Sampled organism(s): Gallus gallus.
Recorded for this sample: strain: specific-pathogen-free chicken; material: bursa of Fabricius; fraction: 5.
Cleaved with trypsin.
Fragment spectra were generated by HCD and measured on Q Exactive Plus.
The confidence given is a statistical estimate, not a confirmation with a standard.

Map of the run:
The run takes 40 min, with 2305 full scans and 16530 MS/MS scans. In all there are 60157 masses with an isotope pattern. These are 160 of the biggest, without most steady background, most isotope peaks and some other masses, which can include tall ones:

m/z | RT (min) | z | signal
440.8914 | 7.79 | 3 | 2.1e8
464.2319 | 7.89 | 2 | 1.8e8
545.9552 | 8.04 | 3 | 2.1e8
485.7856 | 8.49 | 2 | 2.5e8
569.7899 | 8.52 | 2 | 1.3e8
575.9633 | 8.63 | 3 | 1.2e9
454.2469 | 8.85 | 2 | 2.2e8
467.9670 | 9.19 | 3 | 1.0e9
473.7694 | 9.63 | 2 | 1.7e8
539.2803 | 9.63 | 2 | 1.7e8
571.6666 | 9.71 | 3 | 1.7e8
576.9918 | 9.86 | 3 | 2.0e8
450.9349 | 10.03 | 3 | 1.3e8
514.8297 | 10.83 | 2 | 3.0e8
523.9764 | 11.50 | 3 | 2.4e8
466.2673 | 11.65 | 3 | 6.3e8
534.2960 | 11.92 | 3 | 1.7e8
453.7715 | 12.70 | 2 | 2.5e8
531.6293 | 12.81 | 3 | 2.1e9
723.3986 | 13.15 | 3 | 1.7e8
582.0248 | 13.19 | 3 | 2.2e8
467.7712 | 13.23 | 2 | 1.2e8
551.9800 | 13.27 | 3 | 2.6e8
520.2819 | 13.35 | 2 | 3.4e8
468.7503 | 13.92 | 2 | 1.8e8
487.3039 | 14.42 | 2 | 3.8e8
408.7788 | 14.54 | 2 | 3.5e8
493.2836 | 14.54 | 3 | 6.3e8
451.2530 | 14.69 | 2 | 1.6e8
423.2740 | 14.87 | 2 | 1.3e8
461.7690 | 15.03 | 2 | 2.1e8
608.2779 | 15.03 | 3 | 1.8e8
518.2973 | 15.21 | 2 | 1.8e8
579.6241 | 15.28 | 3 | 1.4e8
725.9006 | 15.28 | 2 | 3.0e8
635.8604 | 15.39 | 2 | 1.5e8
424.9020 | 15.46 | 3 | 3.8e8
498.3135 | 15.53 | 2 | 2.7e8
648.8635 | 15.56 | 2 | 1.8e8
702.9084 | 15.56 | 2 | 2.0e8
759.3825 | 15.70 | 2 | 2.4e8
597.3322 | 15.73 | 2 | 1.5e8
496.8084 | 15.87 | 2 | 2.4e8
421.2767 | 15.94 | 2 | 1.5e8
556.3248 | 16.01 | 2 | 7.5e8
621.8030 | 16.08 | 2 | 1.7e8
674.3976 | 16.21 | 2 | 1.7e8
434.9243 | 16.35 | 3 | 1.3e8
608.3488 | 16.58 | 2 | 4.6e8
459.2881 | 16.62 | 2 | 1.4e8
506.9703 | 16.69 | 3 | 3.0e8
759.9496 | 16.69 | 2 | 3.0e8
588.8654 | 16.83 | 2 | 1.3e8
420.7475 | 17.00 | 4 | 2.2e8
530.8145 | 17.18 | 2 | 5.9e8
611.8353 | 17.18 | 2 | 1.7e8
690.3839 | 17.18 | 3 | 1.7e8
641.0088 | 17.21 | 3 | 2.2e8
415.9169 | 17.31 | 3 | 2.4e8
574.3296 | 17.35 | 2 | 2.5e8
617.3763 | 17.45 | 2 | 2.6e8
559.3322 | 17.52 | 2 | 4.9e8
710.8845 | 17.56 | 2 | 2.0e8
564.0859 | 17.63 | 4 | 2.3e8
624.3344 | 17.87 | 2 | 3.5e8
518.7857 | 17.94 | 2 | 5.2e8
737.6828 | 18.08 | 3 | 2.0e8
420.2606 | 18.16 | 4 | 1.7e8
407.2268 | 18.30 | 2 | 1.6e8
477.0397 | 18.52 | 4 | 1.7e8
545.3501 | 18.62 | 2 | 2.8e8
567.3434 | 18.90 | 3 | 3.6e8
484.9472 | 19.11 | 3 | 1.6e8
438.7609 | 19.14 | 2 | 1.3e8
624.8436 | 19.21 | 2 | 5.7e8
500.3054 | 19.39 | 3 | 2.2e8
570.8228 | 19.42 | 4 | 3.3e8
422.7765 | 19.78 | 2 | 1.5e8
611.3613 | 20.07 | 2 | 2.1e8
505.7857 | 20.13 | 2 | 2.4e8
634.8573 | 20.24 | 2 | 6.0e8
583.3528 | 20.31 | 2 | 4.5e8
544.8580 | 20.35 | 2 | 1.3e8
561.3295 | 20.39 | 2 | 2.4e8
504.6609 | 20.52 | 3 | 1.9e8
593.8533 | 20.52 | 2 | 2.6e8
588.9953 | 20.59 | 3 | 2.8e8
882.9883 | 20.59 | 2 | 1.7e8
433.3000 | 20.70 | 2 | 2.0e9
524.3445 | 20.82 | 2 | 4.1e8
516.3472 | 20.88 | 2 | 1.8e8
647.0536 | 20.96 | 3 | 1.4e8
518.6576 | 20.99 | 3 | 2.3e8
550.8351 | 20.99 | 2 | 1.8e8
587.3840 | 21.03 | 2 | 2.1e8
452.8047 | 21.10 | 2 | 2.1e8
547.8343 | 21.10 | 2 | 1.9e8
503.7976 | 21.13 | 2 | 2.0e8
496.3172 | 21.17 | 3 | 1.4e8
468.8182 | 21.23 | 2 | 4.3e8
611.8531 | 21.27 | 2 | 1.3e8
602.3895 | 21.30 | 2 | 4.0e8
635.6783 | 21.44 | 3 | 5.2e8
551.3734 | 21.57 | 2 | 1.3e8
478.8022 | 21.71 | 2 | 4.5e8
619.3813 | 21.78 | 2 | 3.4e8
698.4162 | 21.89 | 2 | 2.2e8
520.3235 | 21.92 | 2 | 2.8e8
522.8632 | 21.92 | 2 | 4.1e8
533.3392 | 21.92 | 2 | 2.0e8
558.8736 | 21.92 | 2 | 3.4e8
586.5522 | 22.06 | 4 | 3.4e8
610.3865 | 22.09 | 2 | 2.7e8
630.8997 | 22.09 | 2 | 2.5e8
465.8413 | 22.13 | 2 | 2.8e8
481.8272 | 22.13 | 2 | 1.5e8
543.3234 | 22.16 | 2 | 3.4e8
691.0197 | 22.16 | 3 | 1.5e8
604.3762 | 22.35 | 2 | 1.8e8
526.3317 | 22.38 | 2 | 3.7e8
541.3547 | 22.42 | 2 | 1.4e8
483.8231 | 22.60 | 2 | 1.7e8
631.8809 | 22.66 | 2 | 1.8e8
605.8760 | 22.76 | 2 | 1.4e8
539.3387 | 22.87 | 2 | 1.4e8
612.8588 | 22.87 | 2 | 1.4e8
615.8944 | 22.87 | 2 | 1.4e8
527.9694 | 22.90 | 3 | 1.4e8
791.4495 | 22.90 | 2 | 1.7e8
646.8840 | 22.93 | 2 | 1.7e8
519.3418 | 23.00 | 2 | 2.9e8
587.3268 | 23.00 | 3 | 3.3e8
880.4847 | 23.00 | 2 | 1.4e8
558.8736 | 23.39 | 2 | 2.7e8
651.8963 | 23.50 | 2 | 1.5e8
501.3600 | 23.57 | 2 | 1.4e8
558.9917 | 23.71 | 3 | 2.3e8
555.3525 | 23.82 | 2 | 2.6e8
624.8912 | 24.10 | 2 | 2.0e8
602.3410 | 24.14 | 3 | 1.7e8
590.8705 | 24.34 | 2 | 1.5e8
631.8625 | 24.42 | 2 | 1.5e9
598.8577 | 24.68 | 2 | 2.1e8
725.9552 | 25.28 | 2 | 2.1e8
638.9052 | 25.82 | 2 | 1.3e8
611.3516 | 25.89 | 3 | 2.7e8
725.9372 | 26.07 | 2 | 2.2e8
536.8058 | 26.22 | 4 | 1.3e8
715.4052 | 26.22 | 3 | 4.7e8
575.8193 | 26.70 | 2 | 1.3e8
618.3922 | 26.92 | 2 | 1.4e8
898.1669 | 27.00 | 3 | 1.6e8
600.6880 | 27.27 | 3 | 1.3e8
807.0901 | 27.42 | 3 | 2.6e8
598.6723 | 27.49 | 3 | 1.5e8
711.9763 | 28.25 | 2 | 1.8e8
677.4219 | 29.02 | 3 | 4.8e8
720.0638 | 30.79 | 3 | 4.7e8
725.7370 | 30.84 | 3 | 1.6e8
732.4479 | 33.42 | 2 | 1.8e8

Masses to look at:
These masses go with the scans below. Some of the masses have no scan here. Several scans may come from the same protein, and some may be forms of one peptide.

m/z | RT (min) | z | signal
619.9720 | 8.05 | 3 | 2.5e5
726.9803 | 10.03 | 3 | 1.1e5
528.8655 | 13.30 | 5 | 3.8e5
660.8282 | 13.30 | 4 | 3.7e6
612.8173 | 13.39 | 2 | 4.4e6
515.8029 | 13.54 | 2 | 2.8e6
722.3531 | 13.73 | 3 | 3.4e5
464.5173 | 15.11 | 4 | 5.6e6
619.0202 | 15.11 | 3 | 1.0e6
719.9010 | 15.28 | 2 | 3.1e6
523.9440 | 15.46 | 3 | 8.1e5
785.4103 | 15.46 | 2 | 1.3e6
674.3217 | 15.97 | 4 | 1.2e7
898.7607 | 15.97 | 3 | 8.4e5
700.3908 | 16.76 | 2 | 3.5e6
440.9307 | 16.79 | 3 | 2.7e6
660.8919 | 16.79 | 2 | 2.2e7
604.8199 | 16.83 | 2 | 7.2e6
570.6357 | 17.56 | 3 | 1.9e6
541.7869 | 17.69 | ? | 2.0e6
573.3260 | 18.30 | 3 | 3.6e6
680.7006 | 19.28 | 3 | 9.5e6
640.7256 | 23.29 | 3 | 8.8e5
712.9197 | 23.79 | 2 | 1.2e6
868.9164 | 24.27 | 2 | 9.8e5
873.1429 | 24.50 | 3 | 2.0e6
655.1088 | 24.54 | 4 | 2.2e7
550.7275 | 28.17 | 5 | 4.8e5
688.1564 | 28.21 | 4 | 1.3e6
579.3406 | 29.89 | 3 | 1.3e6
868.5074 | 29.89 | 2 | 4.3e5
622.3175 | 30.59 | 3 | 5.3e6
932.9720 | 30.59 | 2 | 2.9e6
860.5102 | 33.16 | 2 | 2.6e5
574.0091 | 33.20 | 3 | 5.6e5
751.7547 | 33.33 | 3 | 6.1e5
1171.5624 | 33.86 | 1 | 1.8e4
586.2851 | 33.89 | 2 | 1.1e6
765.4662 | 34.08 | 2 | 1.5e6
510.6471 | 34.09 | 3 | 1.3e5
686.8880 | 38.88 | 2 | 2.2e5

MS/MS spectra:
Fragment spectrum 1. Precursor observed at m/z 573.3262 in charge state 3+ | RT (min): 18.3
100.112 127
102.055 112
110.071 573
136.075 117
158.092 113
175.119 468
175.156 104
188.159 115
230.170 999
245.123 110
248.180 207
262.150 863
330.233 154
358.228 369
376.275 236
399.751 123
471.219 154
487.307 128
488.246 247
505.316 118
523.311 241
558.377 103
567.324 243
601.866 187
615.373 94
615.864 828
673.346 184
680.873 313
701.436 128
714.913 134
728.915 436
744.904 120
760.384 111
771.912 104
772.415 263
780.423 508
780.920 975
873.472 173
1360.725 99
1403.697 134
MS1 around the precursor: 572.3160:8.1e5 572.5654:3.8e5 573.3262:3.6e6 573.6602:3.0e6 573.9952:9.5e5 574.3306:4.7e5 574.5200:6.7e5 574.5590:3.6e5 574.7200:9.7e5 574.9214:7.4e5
Matched peaks: 175.119 y1 +R, 262.150 y2 +S, 488.246 y4 +PE, 523.311 y7 2+ +SLK[+229.1629], 1360.725 y9 +WE, 680.873 y9 2+, 358.228 b1 +[+229.1629]-Q, 673.346 b3 +WE, 760.384 b4 +S, 873.472 b5 +L, 615.864 b6 2+ +K[+229.1629], 728.915 b8 2+ +PE, 158.092 y1-NH3, 245.123 y2-NH3, 471.219 y4-NH3, 330.233 a1, 567.324 precursor-H2O 3+, 558.377 internal SLK[+229.1629], 102.055 immonium E, 230.170 tag ion
Best match: [+229.1629]-QWESLK[+229.1629]PESR
Probability: 99%
From: Ecm29 proteasome adaptor and scaffold (ECPAS, A0A8V0XKW3)

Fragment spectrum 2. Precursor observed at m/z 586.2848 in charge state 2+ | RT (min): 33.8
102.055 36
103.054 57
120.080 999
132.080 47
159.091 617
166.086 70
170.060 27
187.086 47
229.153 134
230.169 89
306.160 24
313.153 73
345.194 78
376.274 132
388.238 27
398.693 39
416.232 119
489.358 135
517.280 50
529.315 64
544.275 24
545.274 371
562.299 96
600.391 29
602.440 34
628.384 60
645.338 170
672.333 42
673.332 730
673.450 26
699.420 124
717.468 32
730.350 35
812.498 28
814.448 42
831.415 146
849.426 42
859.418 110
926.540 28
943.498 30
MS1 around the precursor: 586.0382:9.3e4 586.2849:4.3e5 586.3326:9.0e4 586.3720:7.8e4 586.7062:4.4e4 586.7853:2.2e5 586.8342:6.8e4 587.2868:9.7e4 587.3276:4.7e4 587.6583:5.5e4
Matched peaks: 166.086 y1 +F, 313.153 y2 +F, 345.194 b1 +[+229.1629]-D, 416.232 b2 +A, 545.274 b3 +E, 673.332 b4 +Q, 859.418 b5 +W, 388.238 a2, 517.280 a3, 645.338 a4, 831.415 a5, 102.055 immonium E, 120.080 immonium F, 159.091 immonium W, 230.169 tag ion
Best match: [+229.1629]-DAEQWFF
Probability: 95%
From: Keratin, type I cytoskeletal 14 (KRT14, Q6PVZ1) (or a close relative)

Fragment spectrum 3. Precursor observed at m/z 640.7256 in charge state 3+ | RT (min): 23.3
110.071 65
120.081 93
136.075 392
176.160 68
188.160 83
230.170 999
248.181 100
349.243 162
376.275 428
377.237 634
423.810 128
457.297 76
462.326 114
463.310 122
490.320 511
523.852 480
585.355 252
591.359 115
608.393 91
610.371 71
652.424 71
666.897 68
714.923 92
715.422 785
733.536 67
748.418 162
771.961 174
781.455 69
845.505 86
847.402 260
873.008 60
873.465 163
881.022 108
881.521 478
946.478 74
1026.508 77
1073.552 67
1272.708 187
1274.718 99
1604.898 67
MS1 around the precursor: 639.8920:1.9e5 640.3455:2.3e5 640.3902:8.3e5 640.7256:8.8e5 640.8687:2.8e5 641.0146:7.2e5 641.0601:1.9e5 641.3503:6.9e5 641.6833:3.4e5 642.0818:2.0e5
Matched peaks: none
Best match: unknown

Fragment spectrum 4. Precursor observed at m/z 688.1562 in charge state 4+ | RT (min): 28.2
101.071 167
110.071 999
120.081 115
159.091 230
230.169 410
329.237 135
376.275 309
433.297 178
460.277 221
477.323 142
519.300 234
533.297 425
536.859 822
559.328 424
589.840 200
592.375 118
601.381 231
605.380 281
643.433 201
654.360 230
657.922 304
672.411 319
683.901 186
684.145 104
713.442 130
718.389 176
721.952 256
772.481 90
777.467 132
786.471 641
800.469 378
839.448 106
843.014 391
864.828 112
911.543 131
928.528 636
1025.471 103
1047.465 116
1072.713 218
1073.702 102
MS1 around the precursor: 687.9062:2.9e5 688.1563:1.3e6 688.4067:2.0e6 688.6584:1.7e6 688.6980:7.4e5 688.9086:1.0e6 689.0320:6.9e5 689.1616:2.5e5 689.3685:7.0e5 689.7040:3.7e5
Matched peaks: 376.275 y1 +K[+229.1629], 1072.713 y5, 536.859 y5 2+, 601.381 y6 2+ +E, 657.922 y7 2+ +L, 721.952 y8 2+ +Q, 786.471 y9 2+ +E, 843.014 y10 2+ +L, 911.543 y11 2+ +H, 559.328 b3 +[+229.1629]-LSE, 672.411 b4 +L, 800.469 b5 +Q, 928.528 b6 +Q, 533.297 b7 2+ +H, 589.840 b8 2+ +L, 654.360 b9 2+ +E, 718.389 b10 2+ +Q, 839.448 b12 2+ +LE, 592.375 y6-H2O 2+, 713.442 y8-NH3 2+, 777.467 y9-H2O 2+, 683.901 precursor-NH3 4+, 101.071 immonium Q, 110.071 immonium H, 230.169 tag ion
Best match: [+229.1629]-LSELQQHLEQLEPIK[+229.1629]EK[+229.1629]
Probability: 99%
From: peptidylprolyl isomerase (FKBP15, A0A8V1AII9)

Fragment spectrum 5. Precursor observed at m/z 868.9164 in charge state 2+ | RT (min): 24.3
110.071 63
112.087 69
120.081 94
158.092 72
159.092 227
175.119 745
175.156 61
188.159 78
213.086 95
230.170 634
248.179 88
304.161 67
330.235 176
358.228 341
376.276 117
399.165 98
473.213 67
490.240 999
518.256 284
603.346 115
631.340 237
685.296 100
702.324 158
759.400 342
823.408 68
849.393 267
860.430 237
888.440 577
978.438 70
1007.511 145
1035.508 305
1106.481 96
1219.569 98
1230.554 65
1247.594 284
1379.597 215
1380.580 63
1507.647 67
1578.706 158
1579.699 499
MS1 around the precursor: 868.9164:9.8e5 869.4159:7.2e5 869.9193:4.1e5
Matched peaks: 175.119 y1 +R, 304.161 y2 +E, 490.240 y3 +W, 702.324 y5 +PD, 849.393 y6 +F, 978.438 y7 +E, 1106.481 y8 +Q, 1219.569 y9 +L, 1379.597 y10 +C[+57.0215], 358.228 b1 +[+229.1629]-Q, 518.256 b2 +C[+57.0215], 631.340 b3 +L, 759.400 b4 +Q, 888.440 b5 +E, 1035.508 b6 +F, 1247.594 b8 +PD, 158.092 y1-NH3, 473.213 y3-NH3, 685.296 y5-NH3, 1230.554 b8-NH3, 330.235 a1, 603.346 a3, 1007.511 a6, 213.086 internal PD, 399.165 internal PDW, 112.087 immonium R-NH3, 120.081 immonium F, 159.092 immonium W, 230.170 tag ion
Best match: [+229.1629]-QC[+57.0215]LQEFPDWER
Probability: 99%
From: poly(ADP-ribose) glycohydrolase (PARG, A0A8V0YA90)

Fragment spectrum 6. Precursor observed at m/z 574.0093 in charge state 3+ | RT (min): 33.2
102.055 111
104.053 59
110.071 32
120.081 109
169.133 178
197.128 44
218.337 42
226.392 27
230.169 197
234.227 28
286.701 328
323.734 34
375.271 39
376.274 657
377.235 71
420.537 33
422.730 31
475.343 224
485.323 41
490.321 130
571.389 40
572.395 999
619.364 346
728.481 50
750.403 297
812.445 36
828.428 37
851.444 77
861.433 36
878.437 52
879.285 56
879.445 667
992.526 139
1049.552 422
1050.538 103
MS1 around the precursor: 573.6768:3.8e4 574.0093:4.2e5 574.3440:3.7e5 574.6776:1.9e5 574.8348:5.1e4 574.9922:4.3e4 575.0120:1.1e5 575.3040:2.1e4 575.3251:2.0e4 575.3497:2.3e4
Matched peaks: 376.274 y1 +K[+229.1629], 475.343 y2 +V, 572.395 y3 +P, 286.701 y3 2+, 728.481 y5 +GV, 377.235 b1 +[+229.1629]-F, 490.321 b2 +I, 619.364 b3 +E, 750.403 b4 +M, 879.445 b5 +E, 992.526 b6 +L, 1049.552 b7 +G, 861.433 b5-H2O, 169.133 internal VP-CO, 197.128 internal VP, 102.055 immonium E, 104.053 immonium M, 120.081 immonium F, 230.169 tag ion
Best match: [+229.1629]-FIEMELGVPVK[+229.1629]
Probability: 99%
From: Adenylosuccinate synthetase isozyme 2 (ADSS2, A0A1D5PL45)

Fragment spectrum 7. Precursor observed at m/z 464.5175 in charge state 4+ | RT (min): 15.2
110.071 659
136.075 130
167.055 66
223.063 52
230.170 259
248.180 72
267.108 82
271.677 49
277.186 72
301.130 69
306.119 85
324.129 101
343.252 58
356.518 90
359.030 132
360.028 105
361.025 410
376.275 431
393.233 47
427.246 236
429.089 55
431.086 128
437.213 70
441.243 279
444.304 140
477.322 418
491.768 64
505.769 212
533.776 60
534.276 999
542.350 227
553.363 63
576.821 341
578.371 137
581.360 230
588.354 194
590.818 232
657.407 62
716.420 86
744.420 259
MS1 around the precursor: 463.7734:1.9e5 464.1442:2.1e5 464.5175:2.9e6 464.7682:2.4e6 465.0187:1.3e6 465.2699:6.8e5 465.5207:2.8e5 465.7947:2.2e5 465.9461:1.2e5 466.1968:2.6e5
Matched peaks: 376.275 y1 +K[+229.1629], 477.322 y2 +T, 578.371 y3 +T, 343.252 b1 +[+229.1629]-L, 444.304 b2 +T, 581.360 b3 +H, 744.420 b4 +Y, 441.243 b5 2+ +H, 505.769 b6 2+ +E, 534.276 b7 2+ +G, 356.518 b7 3+, 590.818 b8 2+ +L, 657.407 y4-H2O, 553.363 a3, 267.108 internal HE, 301.130 internal HY, 306.119 internal HEG-H2O, 324.129 internal HEG, 437.213 internal HEGL, 110.071 immonium H, 136.075 immonium Y, 230.170 tag ion
Best match: [+229.1629]-LTHYHEGLPTTK[+229.1629]
Probability: 99%
From: Procollagen-lysine,2-oxoglutarate 5-dioxygenase 1 (PLOD1, P24802)

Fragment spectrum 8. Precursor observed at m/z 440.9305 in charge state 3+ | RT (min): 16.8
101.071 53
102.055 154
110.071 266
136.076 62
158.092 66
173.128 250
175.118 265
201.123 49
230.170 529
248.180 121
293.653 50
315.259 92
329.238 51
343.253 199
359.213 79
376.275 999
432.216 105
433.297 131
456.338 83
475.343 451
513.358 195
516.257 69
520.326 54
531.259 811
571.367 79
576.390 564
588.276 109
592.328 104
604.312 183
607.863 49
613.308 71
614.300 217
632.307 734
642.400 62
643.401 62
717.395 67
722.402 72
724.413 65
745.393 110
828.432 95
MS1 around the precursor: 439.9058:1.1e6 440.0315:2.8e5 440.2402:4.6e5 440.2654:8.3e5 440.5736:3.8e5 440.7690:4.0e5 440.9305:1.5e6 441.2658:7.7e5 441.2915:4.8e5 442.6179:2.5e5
Matched peaks: 376.275 y1 +K[+229.1629], 475.343 y2 +V, 576.390 y3 +T, 359.213 b1 +[+229.1629]-E, 531.259 b3 +GD, 632.307 b4 +T, 745.393 b5 +I, 614.300 b4-H2O, 828.432 b6-H2O, 604.312 a4, 717.395 a5, 173.128 internal TV-CO, 201.123 internal TV, 102.055 immonium E, 230.170 tag ion
Best match: [+229.1629]-EGDTITVK[+229.1629]
Probability: 95%
From: Fatty acid binding protein 5 (FABP5, A0A1D5PPQ2)

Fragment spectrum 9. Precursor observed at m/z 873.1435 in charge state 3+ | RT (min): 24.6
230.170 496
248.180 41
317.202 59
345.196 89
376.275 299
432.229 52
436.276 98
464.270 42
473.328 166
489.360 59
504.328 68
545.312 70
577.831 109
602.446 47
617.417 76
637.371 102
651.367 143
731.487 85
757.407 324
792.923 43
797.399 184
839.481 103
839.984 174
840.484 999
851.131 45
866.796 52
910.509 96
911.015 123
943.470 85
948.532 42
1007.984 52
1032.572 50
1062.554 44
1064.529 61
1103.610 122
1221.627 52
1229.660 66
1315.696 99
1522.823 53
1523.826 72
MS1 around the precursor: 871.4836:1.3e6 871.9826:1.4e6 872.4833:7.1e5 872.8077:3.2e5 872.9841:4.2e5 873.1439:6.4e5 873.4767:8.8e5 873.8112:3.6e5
Matched peaks: 376.275 y1 +K[+229.1629], 489.360 y2 +L, 602.446 y3 +L, 731.487 y4 +E, 1032.572 y7 +GED, 1103.610 y8 +A, 1315.696 y10 +PD, 910.509 y12 2+ +K[+229.1629]F, 345.196 b1 +[+229.1629]-D, 432.229 b2 +S, 545.312 b3 +L, 797.399 b5 +HD, 577.831 b6 2+ +K[+229.1629], 651.367 b7 2+ +F, 757.407 b9 2+ +PD, 792.923 b10 2+ +A, 943.470 b13 2+ +GED, 1007.984 b14 2+ +E, 1064.529 b15 2+ +L, 317.202 a1, 866.796 precursor-H2O 3+, 230.170 tag ion, 911.015 y12 2+ isotope
Best match: [+229.1629]-DSLHDK[+229.1629]FPDAGEDELLK[+229.1629] via the M+1 peak
Probability: 99%
From: IQ motif containing GTPase activating protein 3 (IQGAP1, A0A8V0WZC4)

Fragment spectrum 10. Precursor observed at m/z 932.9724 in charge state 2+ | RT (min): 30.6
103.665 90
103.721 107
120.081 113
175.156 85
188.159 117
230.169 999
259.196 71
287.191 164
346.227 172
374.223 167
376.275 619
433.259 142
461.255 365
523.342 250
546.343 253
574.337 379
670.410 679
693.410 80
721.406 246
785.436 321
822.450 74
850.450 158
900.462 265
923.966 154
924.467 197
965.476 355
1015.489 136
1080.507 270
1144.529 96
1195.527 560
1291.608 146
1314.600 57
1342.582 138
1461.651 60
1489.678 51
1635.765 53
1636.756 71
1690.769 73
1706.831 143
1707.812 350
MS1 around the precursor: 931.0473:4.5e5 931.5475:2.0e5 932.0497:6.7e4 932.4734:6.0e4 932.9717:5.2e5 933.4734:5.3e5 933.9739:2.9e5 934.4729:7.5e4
Matched peaks: 376.275 y1 +K[+229.1629], 523.342 y2 +F, 670.410 y3 +F, 785.436 y4 +D, 900.462 y5 +D, 1015.489 y6 +D, 1144.529 y7 +E, 1291.608 y8 +F, 287.191 b1 +[+229.1629]-G, 374.223 b2 +S, 461.255 b3 +S, 574.337 b4 +L, 721.406 b5 +F, 850.450 b6 +E, 965.476 b7 +D, 1080.507 b8 +D, 1195.527 b9 +D, 259.196 a1, 346.227 a2, 433.259 a3, 546.343 a4, 693.410 a5, 822.450 a6, 923.966 precursor-H2O 2+, 120.081 immonium F, 230.169 tag ion, 924.467 precursor-H2O 2+ isotope
Best match: [+229.1629]-GSSLFEDDDFFK[+229.1629]
Probability: 99%
From: peptidylprolyl isomerase (FKBP15, A0A8V1AII9)

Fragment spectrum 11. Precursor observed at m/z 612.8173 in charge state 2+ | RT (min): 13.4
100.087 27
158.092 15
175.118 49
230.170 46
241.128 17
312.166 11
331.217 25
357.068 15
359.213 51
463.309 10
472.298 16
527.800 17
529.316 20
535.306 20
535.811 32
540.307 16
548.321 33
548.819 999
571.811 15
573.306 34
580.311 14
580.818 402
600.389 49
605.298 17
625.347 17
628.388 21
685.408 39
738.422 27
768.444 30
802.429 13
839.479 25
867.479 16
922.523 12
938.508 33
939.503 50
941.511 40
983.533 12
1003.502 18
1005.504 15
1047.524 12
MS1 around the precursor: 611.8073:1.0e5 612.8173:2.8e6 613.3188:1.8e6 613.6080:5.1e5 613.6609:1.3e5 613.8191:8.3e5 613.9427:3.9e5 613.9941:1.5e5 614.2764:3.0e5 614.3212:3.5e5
Matched peaks: 175.118 y1 +R, 359.213 b1 +[+229.1629]-E, 472.298 b2 +L, 529.316 b3 +G, 628.388 b4 +V, 685.408 b5 +G, 158.092 y1-NH3, 802.429 y8-CH4SO, 768.444 b6-CH4SO, 839.479 b7-CH4SO, 331.217 a1, 600.389 a4, 580.818 precursor-CH4SO 2+, 230.170 tag ion
Best match: [+229.1629]-ELGVGM[+15.9949]AM[+15.9949]R
Probability: 90%
From: Fatty acid binding protein 5 (FABP5, A0A1D5PPQ2)

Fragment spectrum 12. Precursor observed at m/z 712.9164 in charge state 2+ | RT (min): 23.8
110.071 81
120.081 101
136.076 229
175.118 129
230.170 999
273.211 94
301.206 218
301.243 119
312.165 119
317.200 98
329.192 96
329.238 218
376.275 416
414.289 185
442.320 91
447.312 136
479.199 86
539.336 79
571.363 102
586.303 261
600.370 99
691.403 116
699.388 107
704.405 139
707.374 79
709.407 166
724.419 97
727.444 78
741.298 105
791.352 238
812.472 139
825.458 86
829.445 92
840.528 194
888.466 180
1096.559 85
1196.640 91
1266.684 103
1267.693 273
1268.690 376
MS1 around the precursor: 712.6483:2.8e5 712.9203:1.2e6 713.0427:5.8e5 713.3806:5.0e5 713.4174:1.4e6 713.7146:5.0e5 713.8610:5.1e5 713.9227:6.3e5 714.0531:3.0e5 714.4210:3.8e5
Matched peaks: 376.275 y1 +K[+229.1629], 539.336 y2 +Y, 724.419 y4 +GQ, 825.458 y5 +T, 301.206 b1 +[+229.1629]-A, 414.289 b2 +L, 600.370 b3 +W, 273.211 a1, 704.405 precursor-NH3 2+, 136.076 immonium Y, 230.170 tag ion
Best match: [+229.1629]-ALWTGQYK[+229.1629]
Probability: 99%
From: Ubiquitin carboxyl-terminal hydrolase 8 (USP8, A0A8V0Z7V4)

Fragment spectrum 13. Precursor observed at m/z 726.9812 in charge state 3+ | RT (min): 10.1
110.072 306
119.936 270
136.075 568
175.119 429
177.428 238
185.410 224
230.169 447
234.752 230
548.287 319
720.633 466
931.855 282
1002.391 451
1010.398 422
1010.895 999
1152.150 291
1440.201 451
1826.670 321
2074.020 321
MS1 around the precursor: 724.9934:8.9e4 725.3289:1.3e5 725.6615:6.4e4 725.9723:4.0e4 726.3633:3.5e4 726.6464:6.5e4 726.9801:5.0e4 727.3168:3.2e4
Matched peaks: none
Best match: unknown

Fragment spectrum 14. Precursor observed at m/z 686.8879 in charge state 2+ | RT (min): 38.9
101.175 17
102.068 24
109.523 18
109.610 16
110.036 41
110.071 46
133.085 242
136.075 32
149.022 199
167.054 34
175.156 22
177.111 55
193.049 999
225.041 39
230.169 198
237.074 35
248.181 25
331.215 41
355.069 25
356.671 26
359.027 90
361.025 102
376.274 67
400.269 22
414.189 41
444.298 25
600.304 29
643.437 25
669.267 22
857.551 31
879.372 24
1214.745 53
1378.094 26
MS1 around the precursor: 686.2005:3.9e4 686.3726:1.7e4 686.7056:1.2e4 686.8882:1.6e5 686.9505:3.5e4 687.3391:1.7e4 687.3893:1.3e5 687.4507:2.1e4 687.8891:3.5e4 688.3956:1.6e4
Matched peaks: none
Best match: none found

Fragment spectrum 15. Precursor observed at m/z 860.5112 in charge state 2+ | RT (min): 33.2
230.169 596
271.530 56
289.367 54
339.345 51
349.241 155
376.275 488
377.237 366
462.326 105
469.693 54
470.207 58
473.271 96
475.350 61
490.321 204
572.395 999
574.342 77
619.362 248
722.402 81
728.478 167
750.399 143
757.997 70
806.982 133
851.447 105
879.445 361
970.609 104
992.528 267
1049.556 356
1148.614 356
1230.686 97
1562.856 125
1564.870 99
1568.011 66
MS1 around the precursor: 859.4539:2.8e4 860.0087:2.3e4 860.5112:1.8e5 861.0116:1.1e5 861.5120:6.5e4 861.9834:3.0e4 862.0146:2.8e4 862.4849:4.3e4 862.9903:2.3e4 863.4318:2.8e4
Same neutral mass as scan 6, at another charge and at about the same time. Shared peaks include that scan's b3, b4, b5, b6, b7, y1, y3 and y5.
Matched peaks: 376.275 y1 +K[+229.1629], 572.395 y3 +PV, 728.478 y5 +GV, 970.609 y7 +EL, 1230.686 y9 +EM, 377.237 b1 +[+229.1629]-F, 490.321 b2 +I, 619.362 b3 +E, 750.399 b4 +M, 879.445 b5 +E, 992.528 b6 +L, 1049.556 b7 +G, 1148.614 b8 +V, 349.241 a1, 462.326 a2, 851.447 a5, 230.169 tag ion
Best match: [+229.1629]-FIEMELGVPVK[+229.1629]
Probability: 99%
From: Adenylosuccinate synthetase isozyme 2 (ADSS2, A0A1D5PL45)

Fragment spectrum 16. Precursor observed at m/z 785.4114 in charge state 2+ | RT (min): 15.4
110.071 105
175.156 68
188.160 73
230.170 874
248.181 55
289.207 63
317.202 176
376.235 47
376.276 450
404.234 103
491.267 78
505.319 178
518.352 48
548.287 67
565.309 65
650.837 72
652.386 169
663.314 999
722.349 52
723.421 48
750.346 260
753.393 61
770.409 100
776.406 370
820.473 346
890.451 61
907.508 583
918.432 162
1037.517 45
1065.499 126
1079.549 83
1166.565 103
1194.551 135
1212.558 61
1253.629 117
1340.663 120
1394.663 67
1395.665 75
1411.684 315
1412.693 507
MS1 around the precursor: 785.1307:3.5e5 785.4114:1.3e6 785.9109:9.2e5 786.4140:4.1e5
Matched peaks: 376.276 y1 +K[+229.1629], 505.319 y2 +E, 652.386 y3 +F, 723.421 y4 +A, 820.473 y5 +P, 907.508 y6 +S, 1079.549 y8 +GD, 1253.629 y10 +SS, 317.202 b1 +[+229.1629]-S, 404.234 b2 +S, 491.267 b3 +S, 548.287 b4 +G, 663.314 b5 +D, 750.346 b6 +S, 918.432 b8 +PA, 1065.499 b9 +F, 1194.551 b10 +E, 289.207 a1, 376.235 a2, 722.349 a6, 776.406 precursor-H2O 2+, 230.170 tag ion
Best match: [+229.1629]-SSSGDSPAFEK[+229.1629]
Probability: 99%
From: poly(ADP-ribose) glycohydrolase (PARG, A0A8V0YA90)

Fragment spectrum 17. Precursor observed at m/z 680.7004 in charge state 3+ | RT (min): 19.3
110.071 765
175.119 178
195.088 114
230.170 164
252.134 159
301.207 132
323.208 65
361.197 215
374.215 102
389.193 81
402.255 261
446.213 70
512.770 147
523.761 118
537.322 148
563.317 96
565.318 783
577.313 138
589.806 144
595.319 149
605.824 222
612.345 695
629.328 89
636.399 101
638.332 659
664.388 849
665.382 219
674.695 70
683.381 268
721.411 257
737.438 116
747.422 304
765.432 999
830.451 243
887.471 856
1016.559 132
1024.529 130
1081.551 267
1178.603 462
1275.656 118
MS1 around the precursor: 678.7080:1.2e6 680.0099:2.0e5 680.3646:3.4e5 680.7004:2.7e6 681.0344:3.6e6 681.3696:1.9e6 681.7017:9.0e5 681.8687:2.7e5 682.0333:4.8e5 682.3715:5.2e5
Matched peaks: 175.119 y1 +R, 612.345 y6, 683.381 y7 +A, 830.451 y8 +F, 887.471 y9 +G, 1024.529 y10 +H, 512.770 y10 2+, 1081.551 y11 +G, 1178.603 y12 +P, 589.806 y12 2+, 1275.656 y13 +P, 638.332 y13 2+, 301.207 b1 +[+229.1629]-A, 402.255 b2 +T, 565.318 b3 +Y, 664.388 b4 +V, 765.432 b5 +T, 1016.559 b8 +PPG, 577.313 b9 2+ +H, 605.824 b10 2+ +G, 595.319 y6-NH3, 629.328 y13-H2O 2+, 747.422 b5-H2O, 537.322 a3, 737.438 a5, 674.695 precursor-H2O 3+, 195.088 internal GH, 252.134 internal PPG, 389.193 internal PPGH, 446.213 internal PPGHG, 110.071 immonium H, 230.170 tag ion
Best match: [+229.1629]-ATYVTPPGHGFAPGPVSR
Probability: 99%
From: Gcp-like domain-containing protein (LOC121108714, A0A8V0WZH1)

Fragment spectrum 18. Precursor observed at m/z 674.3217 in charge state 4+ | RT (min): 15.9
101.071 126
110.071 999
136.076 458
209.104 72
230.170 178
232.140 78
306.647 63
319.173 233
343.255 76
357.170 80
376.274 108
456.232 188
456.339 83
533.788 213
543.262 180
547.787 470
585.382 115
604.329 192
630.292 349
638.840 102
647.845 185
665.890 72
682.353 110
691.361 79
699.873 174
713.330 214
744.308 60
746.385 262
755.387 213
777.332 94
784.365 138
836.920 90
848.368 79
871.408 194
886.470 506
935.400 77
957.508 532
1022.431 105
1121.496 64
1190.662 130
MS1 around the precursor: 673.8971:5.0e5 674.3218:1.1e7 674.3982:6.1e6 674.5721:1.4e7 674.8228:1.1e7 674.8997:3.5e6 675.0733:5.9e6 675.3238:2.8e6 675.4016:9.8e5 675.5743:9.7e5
Matched peaks: 232.140 y2 +GR, 319.173 y3 +S, 456.232 y4 +H, 543.262 y5 +S, 630.292 y6 +S, 777.332 y7 +M[+15.9949], 848.368 y8 +A, 935.400 y9 +S, 1022.431 y10 +S, 744.308 y14 2+, 343.255 b1 +[+229.1629]-L, 456.339 b2 +L, 585.382 b3 +E, 886.470 b6 +GED, 957.508 b7 +A, 547.787 b8 2+ +H, 604.329 b9 2+ +I, 647.845 b10 2+ +S, 691.361 b11 2+ +S, 755.387 b12 2+ +Q, 836.920 b13 2+ +Y, 306.647 y6-H2O 2+, 713.330 y7-CH4SO, 784.365 y8-CH4SO, 1121.496 y11-CH4SO, 638.840 b10-H2O 2+, 682.353 b11-H2O 2+, 746.385 b12-H2O 2+, 209.104 internal AH, 101.071 immonium Q, 110.071 immonium H, 136.076 immonium Y, 230.170 tag ion
Best match: [+229.1629]-LLEGEDAHISSQYSSAM[+15.9949]SSHSGR
Probability: 99%
From: Keratin, type I cytoskeletal 14 (KRT14, Q6PVZ1) (or a close relative)

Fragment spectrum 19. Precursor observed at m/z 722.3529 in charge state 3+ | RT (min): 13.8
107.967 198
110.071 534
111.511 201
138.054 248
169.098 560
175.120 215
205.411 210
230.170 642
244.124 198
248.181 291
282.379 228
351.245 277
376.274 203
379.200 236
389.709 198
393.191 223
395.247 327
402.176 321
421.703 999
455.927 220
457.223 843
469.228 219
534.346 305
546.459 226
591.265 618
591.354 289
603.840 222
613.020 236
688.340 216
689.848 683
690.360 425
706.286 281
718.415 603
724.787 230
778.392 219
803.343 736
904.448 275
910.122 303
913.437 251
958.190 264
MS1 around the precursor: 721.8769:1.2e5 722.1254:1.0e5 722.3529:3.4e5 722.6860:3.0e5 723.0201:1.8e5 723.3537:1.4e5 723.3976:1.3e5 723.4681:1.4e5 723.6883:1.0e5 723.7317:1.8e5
Matched peaks: none
Best match: no confident match

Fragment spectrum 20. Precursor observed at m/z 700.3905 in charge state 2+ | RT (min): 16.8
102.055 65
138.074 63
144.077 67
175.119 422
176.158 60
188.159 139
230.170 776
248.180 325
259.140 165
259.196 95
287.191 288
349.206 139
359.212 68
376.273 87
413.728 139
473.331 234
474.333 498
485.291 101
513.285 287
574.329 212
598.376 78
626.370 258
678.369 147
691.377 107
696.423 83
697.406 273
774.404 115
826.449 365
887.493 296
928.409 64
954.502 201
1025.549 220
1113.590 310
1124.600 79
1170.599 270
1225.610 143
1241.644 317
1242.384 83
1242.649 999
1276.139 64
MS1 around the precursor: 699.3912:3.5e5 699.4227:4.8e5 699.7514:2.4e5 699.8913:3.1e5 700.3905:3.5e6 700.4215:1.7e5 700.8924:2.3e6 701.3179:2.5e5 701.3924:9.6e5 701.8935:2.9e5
Matched peaks: 175.119 y1 +R, 574.329 y5, 774.404 y7 +AE, 887.493 y8 +L, 1113.590 y10 +PE, 287.191 b1 +[+229.1629]-G, 513.285 b3 +PE, 626.370 b4 +L, 697.406 b5 +A, 826.449 b6 +E, 954.502 b7 +Q, 1025.549 b8 +A, 259.140 y2-NH3, 259.196 a1, 485.291 a3, 598.376 a4, 691.377 precursor-H2O 2+, 102.055 immonium E, 230.170 tag ion
Best match: [+229.1629]-GPELAEQAVTR
Probability: 99%
From: peptidylprolyl isomerase (FKBP15, A0A8V1AII9)

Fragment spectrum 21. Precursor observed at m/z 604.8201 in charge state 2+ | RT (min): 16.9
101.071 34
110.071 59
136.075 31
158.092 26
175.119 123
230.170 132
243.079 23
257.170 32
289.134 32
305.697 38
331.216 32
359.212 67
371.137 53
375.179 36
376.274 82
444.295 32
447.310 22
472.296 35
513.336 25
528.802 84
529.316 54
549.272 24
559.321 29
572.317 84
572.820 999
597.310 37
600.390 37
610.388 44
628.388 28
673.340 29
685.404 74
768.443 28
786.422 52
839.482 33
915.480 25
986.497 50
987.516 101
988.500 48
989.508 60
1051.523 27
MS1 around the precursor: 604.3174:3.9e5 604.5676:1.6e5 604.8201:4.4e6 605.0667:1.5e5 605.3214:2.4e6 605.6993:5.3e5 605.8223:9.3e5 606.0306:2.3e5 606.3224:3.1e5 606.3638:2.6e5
Against scan 11, this peptide measures about 15.99 Da lighter. Recurring here: scan 11's b1, b2, b3, b4, b5 and y1.
Matched peaks: 175.119 y1 +R, 359.212 b1 +[+229.1629]-E, 472.296 b2 +L, 529.316 b3 +G, 628.388 b4 +V, 685.404 b5 +G, 158.092 y1-NH3, 289.134 y2-NH3, 673.340 y7-CH4SO, 786.422 y8-CH4SO, 768.443 b6-CH4SO, 839.482 b7-CH4SO, 331.216 a1, 600.390 a4, 572.820 precursor-CH4SO 2+, 230.170 tag ion
Best match: [+229.1629]-ELGVGM[+15.9949]AMR
Probability: 85%
Close rivals: [+229.1629]-ELGVGMAM[+15.9949]R, 10%
Positional isomers that this scan does not fully resolve.
From: Fatty acid binding protein 5 (FABP5, A0A1D5PPQ2)

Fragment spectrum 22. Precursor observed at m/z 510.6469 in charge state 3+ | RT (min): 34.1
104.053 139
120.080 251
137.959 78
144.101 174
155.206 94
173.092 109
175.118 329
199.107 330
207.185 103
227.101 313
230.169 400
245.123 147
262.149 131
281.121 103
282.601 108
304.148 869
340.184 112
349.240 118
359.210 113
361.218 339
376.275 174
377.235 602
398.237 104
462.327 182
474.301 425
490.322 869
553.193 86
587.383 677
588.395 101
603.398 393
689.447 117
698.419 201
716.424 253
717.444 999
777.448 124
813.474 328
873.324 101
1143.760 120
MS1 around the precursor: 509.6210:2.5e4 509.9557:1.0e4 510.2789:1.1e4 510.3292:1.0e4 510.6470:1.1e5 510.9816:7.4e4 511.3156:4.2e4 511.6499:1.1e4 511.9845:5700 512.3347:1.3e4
Matched peaks: 175.118 y1 +R, 262.149 y2 +S, 361.218 y3 +V, 474.301 y4 +I, 587.383 y5 +L, 716.424 y6 +E, 813.474 y7 +P, 377.235 b1 +[+229.1629]-F, 490.322 b2 +L, 603.398 b3 +I, 717.444 b4 +N, 245.123 y2-NH3, 698.419 y6-H2O, 398.237 y7-H2O 2+, 349.240 a1, 462.327 a2, 689.447 a4, 199.107 internal PE-CO, 227.101 internal PE, 340.184 internal PEL, 120.080 immonium F, 230.169 tag ion
Best match: [+229.1629]-FLINPELIVSR
Probability: 99%
From: poly(ADP-ribose) glycohydrolase (PARG, A0A8V0YA90)

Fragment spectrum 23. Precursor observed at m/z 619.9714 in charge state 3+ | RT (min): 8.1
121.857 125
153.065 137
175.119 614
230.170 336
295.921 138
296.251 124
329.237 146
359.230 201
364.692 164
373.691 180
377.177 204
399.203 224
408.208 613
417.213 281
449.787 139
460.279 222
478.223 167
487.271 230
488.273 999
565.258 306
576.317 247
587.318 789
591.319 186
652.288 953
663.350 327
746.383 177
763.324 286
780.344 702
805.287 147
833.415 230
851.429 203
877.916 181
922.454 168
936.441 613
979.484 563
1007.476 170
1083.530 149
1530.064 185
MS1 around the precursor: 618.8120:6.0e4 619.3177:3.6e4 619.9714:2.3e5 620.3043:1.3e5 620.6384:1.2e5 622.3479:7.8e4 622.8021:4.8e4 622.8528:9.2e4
Matched peaks: 175.119 y1 +R, 377.177 y3 +SN[+0.9840], 478.223 y4 +T, 565.258 y5 +S, 652.288 y6 +S, 780.344 y7 +Q, 936.441 y9 +GV, 1007.476 y10 +A, 576.317 b4, 663.350 b5 +S, 851.429 b7 +TS, 922.454 b8 +A, 979.484 b9 +G, 763.324 y7-NH3, 746.383 b6-H2O, 833.415 b7-H2O, 230.170 tag ion
Best match: [+229.1629]-STTGSTSAGVQSSTSN[+0.9840]R
Probability: 98%
From: Protein phosphatase 1 regulatory subunit 12A (PPP1R12A, Q90623)

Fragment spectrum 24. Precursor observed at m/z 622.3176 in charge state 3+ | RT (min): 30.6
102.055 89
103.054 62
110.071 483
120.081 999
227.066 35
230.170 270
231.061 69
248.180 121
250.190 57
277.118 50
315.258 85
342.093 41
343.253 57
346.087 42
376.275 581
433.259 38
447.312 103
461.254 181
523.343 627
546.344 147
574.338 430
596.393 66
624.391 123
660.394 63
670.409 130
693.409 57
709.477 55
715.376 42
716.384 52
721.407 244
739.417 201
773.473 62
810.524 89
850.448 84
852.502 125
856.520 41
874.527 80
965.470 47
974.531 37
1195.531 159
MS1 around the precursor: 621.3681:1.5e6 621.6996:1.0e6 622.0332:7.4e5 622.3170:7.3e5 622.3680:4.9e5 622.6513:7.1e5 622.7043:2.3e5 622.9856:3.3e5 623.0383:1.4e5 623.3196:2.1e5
Same neutral mass as scan 10, in a different charge state and at about the same time. Shared peaks include scan 10's b4, b5, b6, b7, b9, y1, y2 and y3.
Matched peaks: 376.275 y1 +K[+229.1629], 523.343 y2 +F, 670.409 y3 +F, 461.254 b3 +[+229.1629]-GSS, 574.338 b4 +L, 721.407 b5 +F, 850.448 b6 +E, 965.470 b7 +D, 1195.531 b9 +DD, 433.259 a3, 546.344 a4, 693.409 a5, 231.061 internal DD, 277.118 internal FE, 346.087 internal DDD, 102.055 immonium E, 120.081 immonium F, 230.170 tag ion
Best match: [+229.1629]-GSSLFEDDDFFK[+229.1629]
Probability: 99%
From: peptidylprolyl isomerase (FKBP15, A0A8V1AII9)

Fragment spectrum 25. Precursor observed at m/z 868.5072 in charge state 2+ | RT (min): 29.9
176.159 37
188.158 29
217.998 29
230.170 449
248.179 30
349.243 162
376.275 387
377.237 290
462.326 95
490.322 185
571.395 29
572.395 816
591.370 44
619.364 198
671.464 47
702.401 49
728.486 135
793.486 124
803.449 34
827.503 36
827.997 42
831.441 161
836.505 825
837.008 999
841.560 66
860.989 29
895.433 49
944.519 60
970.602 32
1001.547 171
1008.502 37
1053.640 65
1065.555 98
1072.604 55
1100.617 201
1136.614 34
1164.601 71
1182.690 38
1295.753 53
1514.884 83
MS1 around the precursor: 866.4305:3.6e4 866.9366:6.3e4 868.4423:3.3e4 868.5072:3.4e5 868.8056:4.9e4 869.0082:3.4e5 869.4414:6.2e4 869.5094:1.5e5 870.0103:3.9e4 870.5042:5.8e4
Relative to scan 15, this peptide measures about 15.99 Da heavier. Shared peaks include scan 15's b1, b2, b3, y1, y3, y5 and y7. Moved by the same mass: that scan's b5 to 895.433, b7 to 1065.555, b8 to 1164.601.
Matched peaks: 376.275 y1 +K[+229.1629], 572.395 y3 +PV, 671.464 y4 +V, 728.486 y5 +G, 841.560 y6 +L, 970.602 y7 +E, 377.237 b1 +[+229.1629]-F, 490.322 b2 +I, 619.364 b3 +E, 895.433 b5 +M[+15.9949]E, 1065.555 b7 +LG, 1164.601 b8 +V, 1100.617 y8-NH3, 1182.690 y9-CH4SO, 702.401 b4-CH4SO, 831.441 b5-CH4SO, 1001.547 b7-CH4SO, 349.243 a1, 462.326 a2, 591.370 a3, 1136.614 a8, 836.505 precursor-CH4SO 2+, 230.170 tag ion, 837.008 precursor-CH4SO 2+ isotope
Best match: [+229.1629]-FIEM[+15.9949]ELGVPVK[+229.1629]
Probability: 99%
From: Adenylosuccinate synthetase isozyme 2 (ADSS2, A0A1D5PL45)

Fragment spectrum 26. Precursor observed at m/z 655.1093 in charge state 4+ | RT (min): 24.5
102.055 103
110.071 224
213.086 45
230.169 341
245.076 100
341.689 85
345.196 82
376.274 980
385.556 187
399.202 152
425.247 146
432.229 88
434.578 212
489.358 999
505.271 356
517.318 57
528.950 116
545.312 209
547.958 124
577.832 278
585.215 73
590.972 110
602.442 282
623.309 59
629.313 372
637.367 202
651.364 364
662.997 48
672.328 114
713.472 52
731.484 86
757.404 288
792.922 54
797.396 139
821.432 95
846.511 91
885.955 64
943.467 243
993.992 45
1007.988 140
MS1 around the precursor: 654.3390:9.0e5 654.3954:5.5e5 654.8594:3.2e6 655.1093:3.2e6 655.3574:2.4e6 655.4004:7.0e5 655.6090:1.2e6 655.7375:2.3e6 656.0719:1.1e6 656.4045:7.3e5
Matched peaks: 376.274 y1 +K[+229.1629], 489.358 y2 +L, 602.442 y3 +L, 731.484 y4 +E, 846.511 y5 +D, 345.196 b1 +[+229.1629]-D, 432.229 b2 +S, 545.312 b3 +L, 341.689 b4 2+ +H, 797.396 b5 +D, 399.202 b5 2+, 577.832 b6 2+ +K[+229.1629], 385.556 b6 3+, 651.364 b7 2+ +F, 434.578 b7 3+, 757.404 b9 2+ +PD, 505.271 b9 3+, 792.922 b10 2+ +A, 528.950 b10 3+, 821.432 b11 2+ +G, 547.958 b11 3+, 885.955 b12 2+ +E, 590.972 b12 3+, 943.467 b13 2+ +D, 629.313 b13 3+, 1007.988 b14 2+ +E, 672.328 b14 3+, 713.472 y4-H2O, 517.318 a3, 213.086 internal PD, 245.076 internal ED, 585.215 internal PDAGED, 102.055 immonium E, 110.071 immonium H, 230.169 tag ion
Best match: [+229.1629]-DSLHDK[+229.1629]FPDAGEDELLK[+229.1629] via the M+1 peak
Probability: 99%
From: IQ motif containing GTPase activating protein 3 (IQGAP1, A0A8V0WZC4)

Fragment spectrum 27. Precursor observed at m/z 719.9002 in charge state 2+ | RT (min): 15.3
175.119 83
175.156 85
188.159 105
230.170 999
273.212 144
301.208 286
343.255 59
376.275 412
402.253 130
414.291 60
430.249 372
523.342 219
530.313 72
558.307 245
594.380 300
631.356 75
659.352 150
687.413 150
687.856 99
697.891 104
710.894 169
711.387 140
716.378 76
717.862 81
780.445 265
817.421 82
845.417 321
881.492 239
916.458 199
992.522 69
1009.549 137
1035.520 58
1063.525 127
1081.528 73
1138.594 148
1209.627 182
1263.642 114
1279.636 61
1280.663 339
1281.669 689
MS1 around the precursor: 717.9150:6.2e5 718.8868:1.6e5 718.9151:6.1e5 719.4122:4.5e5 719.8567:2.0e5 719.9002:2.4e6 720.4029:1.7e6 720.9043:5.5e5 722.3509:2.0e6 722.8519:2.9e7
Matched peaks: 376.275 y1 +K[+229.1629], 523.342 y2 +F, 594.380 y3 +A, 780.445 y5 +GE, 881.492 y6 +T, 1009.549 y7 +Q, 1138.594 y8 +E, 301.208 b1 +[+229.1629]-A, 430.249 b2 +E, 558.307 b3 +Q, 659.352 b4 +T, 716.378 b5 +G, 845.417 b6 +E, 916.458 b7 +A, 1063.525 b8 +F, 992.522 y7-NH3, 273.212 a1, 402.253 a2, 530.313 a3, 631.356 a4, 817.421 a6, 710.894 precursor-H2O 2+, 711.387 precursor-NH3 2+, 230.170 tag ion
Best match: [+229.1629]-AEQTGEAFK[+229.1629]
Probability: 99%
From: poly(ADP-ribose) glycohydrolase (PARG, A0A8V0YA90)

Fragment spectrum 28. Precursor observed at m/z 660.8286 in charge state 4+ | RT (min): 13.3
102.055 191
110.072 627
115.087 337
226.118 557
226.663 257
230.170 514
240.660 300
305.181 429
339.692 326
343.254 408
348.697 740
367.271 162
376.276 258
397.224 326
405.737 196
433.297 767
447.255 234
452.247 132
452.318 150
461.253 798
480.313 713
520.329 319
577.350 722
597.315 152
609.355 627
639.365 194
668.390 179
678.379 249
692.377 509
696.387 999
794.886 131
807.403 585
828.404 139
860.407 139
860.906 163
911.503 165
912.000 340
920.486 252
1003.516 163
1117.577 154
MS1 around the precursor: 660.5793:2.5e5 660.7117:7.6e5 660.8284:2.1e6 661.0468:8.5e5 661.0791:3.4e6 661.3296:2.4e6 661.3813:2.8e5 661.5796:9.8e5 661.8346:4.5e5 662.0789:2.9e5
Matched peaks: 376.276 y1 +K[+229.1629], 433.297 y2 +G, 520.329 y3 +S, 577.350 y4 +G, 692.377 y5 +D, 807.403 y6 +D, 920.486 y7 +I, 794.886 y13 2+, 860.407 y14 2+ +M, 343.254 b1 +[+229.1629]-L, 480.313 b2 +H, 240.660 b2 2+, 609.355 b3 +E, 305.181 b3 2+, 696.387 b4 +S, 348.697 b4 2+, 397.224 b5 2+ +P, 461.253 b6 2+ +Q, 860.906 b13 2+, 828.404 y14-CH4SO 2+, 678.379 b4-H2O, 339.692 b4-H2O 2+, 452.247 b6-H2O 2+, 452.318 a2, 668.390 a4, 226.118 internal PQ, 102.055 immonium E, 110.072 immonium H, 230.170 tag ion
Best match: [+229.1629]-LHESPQMAAQHNM[+15.9949]IDDGSGK[+229.1629]
Probability: 85%
Close rivals: [+229.1629]-LHESPQM[+15.9949]AAQHNMIDDGSGK[+229.1629], 15%
Positional isomers that this scan does not fully resolve.
From: Scinderin (SCIN, Q5ZIV9)

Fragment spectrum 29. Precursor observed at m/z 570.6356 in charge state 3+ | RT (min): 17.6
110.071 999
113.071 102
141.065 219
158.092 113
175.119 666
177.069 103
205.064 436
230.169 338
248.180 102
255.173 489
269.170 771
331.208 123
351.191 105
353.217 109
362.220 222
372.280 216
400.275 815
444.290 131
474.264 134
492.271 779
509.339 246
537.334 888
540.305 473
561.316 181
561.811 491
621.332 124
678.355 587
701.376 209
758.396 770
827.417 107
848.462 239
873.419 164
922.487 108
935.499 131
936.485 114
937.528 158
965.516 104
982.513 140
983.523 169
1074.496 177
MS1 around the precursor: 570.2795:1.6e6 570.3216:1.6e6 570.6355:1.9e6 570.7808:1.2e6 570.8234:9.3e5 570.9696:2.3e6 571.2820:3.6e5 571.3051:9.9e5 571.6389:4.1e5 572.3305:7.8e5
Matched peaks: 175.119 y1 +R, 331.208 y3 +GV, 444.290 y4 +L, 701.376 y6 +PC[+57.0215], 351.191 y6 2+, 758.396 y7 +G, 873.419 y8 +N[+0.9840], 1074.496 y10 +SN, 400.275 b2 +[+229.1629]-GL, 537.334 b3 +H, 269.170 b3 2+, 362.220 b5 2+ +VS, 158.092 y1-NH3, 353.217 b5-H2O 2+, 372.280 a2, 509.339 a3, 110.071 immonium H, 230.169 tag ion
Best match: [+229.1629]-GLHVSNN[+0.9840]GPC[+57.0215]LGVR
Probability: 99%
From: Long-chain-fatty-acid--CoA ligase (ACSL1, A0A8V0XMJ6)

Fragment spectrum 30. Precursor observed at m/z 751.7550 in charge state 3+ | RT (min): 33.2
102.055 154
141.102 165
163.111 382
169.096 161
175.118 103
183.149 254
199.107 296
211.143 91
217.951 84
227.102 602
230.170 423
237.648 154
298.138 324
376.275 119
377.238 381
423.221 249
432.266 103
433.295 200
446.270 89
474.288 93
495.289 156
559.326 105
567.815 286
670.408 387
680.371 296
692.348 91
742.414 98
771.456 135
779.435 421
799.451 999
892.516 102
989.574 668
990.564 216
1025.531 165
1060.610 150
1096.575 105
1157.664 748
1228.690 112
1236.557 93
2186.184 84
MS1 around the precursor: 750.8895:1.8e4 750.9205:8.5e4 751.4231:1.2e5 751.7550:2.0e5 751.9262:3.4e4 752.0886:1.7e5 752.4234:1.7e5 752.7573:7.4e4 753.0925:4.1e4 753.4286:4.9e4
Matched peaks: 175.118 y1 +R, 446.270 y4 +SIA, 680.371 y6 +YA, 779.435 y7 +V, 892.516 y8 +I, 989.574 y9 +P, 495.289 y9 2+, 1060.610 y10 +A, 1157.664 y11 +P, 1228.690 y12 +A, 377.238 b1 +[+229.1629]-F, 474.288 b2 +P, 670.408 b4 +PV, 799.451 b5 +E, 1025.531 b7 +PE, 1096.575 b8 +A, 771.456 a5, 141.102 internal AP-CO, 169.096 internal AP, 183.149 internal PI-CO, 199.107 internal EP-CO, 211.143 internal PI, 227.102 internal EP, 298.138 internal PEA, 423.221 internal PPVE, 102.055 immonium E, 230.170 tag ion
Best match: [+229.1629]-FPPVEPEAPAPIVYASIAR
Probability: 99%
From: Docking protein 3 (DOK3, A3R064)

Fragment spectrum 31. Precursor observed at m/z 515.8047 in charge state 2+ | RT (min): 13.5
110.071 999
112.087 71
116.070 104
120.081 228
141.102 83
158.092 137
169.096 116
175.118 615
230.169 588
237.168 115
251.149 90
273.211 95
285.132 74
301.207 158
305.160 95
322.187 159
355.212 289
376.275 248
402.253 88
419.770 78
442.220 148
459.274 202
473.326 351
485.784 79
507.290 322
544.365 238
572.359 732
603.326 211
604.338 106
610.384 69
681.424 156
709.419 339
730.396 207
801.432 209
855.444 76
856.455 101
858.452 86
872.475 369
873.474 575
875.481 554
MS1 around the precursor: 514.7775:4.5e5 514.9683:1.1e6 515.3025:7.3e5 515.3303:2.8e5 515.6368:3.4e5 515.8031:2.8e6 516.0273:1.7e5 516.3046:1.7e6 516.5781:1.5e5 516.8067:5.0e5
Matched peaks: 175.118 y1 +R, 322.187 y2 +F, 730.396 y6, 301.207 b1 +[+229.1629]-A, 402.253 b2 +T, 459.274 b3 +G, 572.359 b4 +L, 709.419 b5 +H, 355.212 b5 2+, 158.092 y1-NH3, 305.160 y2-NH3, 442.220 y3-NH3, 273.211 a1, 544.365 a4, 681.424 a5, 507.290 precursor-NH3 2+, 251.149 internal LH, 285.132 internal HF, 110.071 immonium H, 112.087 immonium R-NH3, 120.081 immonium F, 230.169 tag ion
Best match: [+229.1629]-ATGLHFR
Probability: 90%
From: IQ motif containing GTPase activating protein 3 (IQGAP1, A0A8V0WZC4)

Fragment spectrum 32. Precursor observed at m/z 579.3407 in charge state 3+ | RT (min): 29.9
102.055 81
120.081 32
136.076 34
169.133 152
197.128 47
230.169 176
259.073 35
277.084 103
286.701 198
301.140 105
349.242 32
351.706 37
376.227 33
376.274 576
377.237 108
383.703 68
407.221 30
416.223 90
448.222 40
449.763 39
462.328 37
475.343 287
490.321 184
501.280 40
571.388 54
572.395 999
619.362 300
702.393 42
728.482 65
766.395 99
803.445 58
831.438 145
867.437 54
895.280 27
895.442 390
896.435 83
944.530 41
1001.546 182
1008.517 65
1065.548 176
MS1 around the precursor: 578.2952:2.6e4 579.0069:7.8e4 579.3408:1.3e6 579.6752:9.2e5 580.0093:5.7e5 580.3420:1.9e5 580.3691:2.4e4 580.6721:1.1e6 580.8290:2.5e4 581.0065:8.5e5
The same neutral mass as scan 25, in a different charge state and at about the same time. The peaks in common include that scan's b1, b2, b3, b5, b7, y1, y3 and y5.
Matched peaks: 376.274 y1 +K[+229.1629], 475.343 y2 +V, 572.395 y3 +P, 286.701 y3 2+, 728.482 y5 +GV, 377.237 b1 +[+229.1629]-F, 490.321 b2 +I, 619.362 b3 +E, 766.395 b4 +M[+15.9949], 895.442 b5 +E, 1008.517 b6 +L, 1065.548 b7 +G, 831.438 b5-CH4SO, 944.530 b6-CH4SO, 1001.546 b7-CH4SO, 349.242 a1, 462.328 a2, 169.133 internal VP-CO, 197.128 internal VP, 259.073 internal EM[+15.9949]-H2O, 277.084 internal EM[+15.9949], 102.055 immonium E, 120.081 immonium F, 230.169 tag ion
Best match: [+229.1629]-FIEM[+15.9949]ELGVPVK[+229.1629]
Probability: 99%
From: Adenylosuccinate synthetase isozyme 2 (ADSS2, A0A1D5PL45)

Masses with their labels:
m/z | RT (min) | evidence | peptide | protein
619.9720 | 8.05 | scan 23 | [+229.1629]-STTGSTSAGVQSSTSN[+0.9840]R | PPP1R12A
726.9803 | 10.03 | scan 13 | not assigned | -
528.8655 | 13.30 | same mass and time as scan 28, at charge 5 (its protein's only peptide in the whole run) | [+229.1629]-LHESPQMAAQHNM[+15.9949]IDDGSGK[+229.1629] (site uncertain) | SCIN (rests on one peptide)
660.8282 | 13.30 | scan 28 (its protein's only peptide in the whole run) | [+229.1629]-LHESPQMAAQHNM[+15.9949]IDDGSGK[+229.1629] (site uncertain) | SCIN (rests on one peptide)
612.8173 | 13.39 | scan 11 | [+229.1629]-ELGVGM[+15.9949]AM[+15.9949]R | FABP5
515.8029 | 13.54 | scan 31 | [+229.1629]-ATGLHFR | IQGAP1
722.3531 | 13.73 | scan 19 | not assigned | -
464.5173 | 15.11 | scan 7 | [+229.1629]-LTHYHEGLPTTK[+229.1629] | PLOD1
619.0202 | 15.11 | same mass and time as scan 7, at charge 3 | [+229.1629]-LTHYHEGLPTTK[+229.1629] | PLOD1
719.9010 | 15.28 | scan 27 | [+229.1629]-AEQTGEAFK[+229.1629] | PARG
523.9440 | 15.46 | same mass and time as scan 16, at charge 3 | [+229.1629]-SSSGDSPAFEK[+229.1629] | PARG
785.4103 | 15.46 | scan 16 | [+229.1629]-SSSGDSPAFEK[+229.1629] | PARG
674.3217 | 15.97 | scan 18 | [+229.1629]-LLEGEDAHISSQYSSAM[+15.9949]SSHSGR | KRT14 (or a close relative)
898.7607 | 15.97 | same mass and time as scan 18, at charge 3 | [+229.1629]-LLEGEDAHISSQYSSAM[+15.9949]SSHSGR | KRT14 (or a close relative)
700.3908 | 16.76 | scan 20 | [+229.1629]-GPELAEQAVTR | FKBP15
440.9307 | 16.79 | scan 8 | [+229.1629]-EGDTITVK[+229.1629] | FABP5
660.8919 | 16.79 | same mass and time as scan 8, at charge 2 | [+229.1629]-EGDTITVK[+229.1629] | FABP5
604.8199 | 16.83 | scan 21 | [+229.1629]-ELGVGM[+15.9949]AMR (site uncertain) | FABP5
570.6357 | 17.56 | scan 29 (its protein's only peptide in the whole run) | [+229.1629]-GLHVSNN[+0.9840]GPC[+57.0215]LGVR | ACSL1 (rests on one peptide)
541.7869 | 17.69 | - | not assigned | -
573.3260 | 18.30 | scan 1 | [+229.1629]-QWESLK[+229.1629]PESR | ECPAS
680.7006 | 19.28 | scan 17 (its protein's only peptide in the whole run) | [+229.1629]-ATYVTPPGHGFAPGPVSR | Gcp-like domain-containing protein (A0A8V0WZH1) (rests on one peptide)
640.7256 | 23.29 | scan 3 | not assigned | -
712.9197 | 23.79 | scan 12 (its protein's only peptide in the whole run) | [+229.1629]-ALWTGQYK[+229.1629] | USP8 (rests on one peptide)
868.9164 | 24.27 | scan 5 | [+229.1629]-QC[+57.0215]LQEFPDWER | PARG
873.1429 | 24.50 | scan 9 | [+229.1629]-DSLHDK[+229.1629]FPDAGEDELLK[+229.1629] via the M+1 peak | IQGAP1
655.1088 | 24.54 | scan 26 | [+229.1629]-DSLHDK[+229.1629]FPDAGEDELLK[+229.1629] via the M+1 peak | IQGAP1
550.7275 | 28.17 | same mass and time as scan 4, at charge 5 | [+229.1629]-LSELQQHLEQLEPIK[+229.1629]EK[+229.1629] | FKBP15
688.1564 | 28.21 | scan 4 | [+229.1629]-LSELQQHLEQLEPIK[+229.1629]EK[+229.1629] | FKBP15
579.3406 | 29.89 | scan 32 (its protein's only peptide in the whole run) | [+229.1629]-FIEM[+15.9949]ELGVPVK[+229.1629] | ADSS2 (rests on one peptide)
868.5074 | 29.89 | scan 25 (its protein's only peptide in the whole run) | [+229.1629]-FIEM[+15.9949]ELGVPVK[+229.1629] | ADSS2 (rests on one peptide)
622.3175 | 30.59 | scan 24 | [+229.1629]-GSSLFEDDDFFK[+229.1629] | FKBP15
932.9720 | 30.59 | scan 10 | [+229.1629]-GSSLFEDDDFFK[+229.1629] | FKBP15
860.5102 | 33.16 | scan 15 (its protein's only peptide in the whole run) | [+229.1629]-FIEMELGVPVK[+229.1629] | ADSS2 (rests on one peptide)
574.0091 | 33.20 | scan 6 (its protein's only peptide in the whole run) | [+229.1629]-FIEMELGVPVK[+229.1629] | ADSS2 (rests on one peptide)
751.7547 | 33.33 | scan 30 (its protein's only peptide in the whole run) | [+229.1629]-FPPVEPEAPAPIVYASIAR | DOK3 (rests on one peptide)
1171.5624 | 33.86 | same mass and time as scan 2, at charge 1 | [+229.1629]-DAEQWFF | KRT14 (or a close relative)
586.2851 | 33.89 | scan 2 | [+229.1629]-DAEQWFF | KRT14 (or a close relative)
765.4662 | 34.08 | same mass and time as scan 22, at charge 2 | [+229.1629]-FLINPELIVSR | PARG
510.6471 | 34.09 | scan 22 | [+229.1629]-FLINPELIVSR | PARG
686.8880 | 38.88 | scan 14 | not assigned | -

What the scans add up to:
- Scans 2 and 18: 2 peptides of Keratin, type I cytoskeletal 14 (KRT14, Q6PVZ1). These scans cover residues 295-301 and 412-434 of its 467 residues.
- Scans 4, 10, 20 and 24: 3 peptides of peptidylprolyl isomerase (FKBP15, A0A8V1AII9). These scans cover residues 852-868, 1059-1069 and 1195-1206 of its 1251 residues.
- Scans 5, 16, 22 and 27: 4 peptides of poly(ADP-ribose) glycohydrolase (PARG, A0A8V0YA90). These scans cover residues 151-159, 266-276, 677-687 and 736-746 of its 956 residues.
- Scans 8, 11 and 21: 2 peptides of Fatty acid binding protein 5 (FABP5, A0A1D5PPQ2). These scans cover residues 181-189 and 204-211 of its 291 residues.
- Scans 9, 26 and 31: 2 peptides of IQ motif containing GTPase activating protein 3 (IQGAP1, A0A8V0WZC4). These scans cover residues 135-141 and 1201-1217 of its 1689 residues.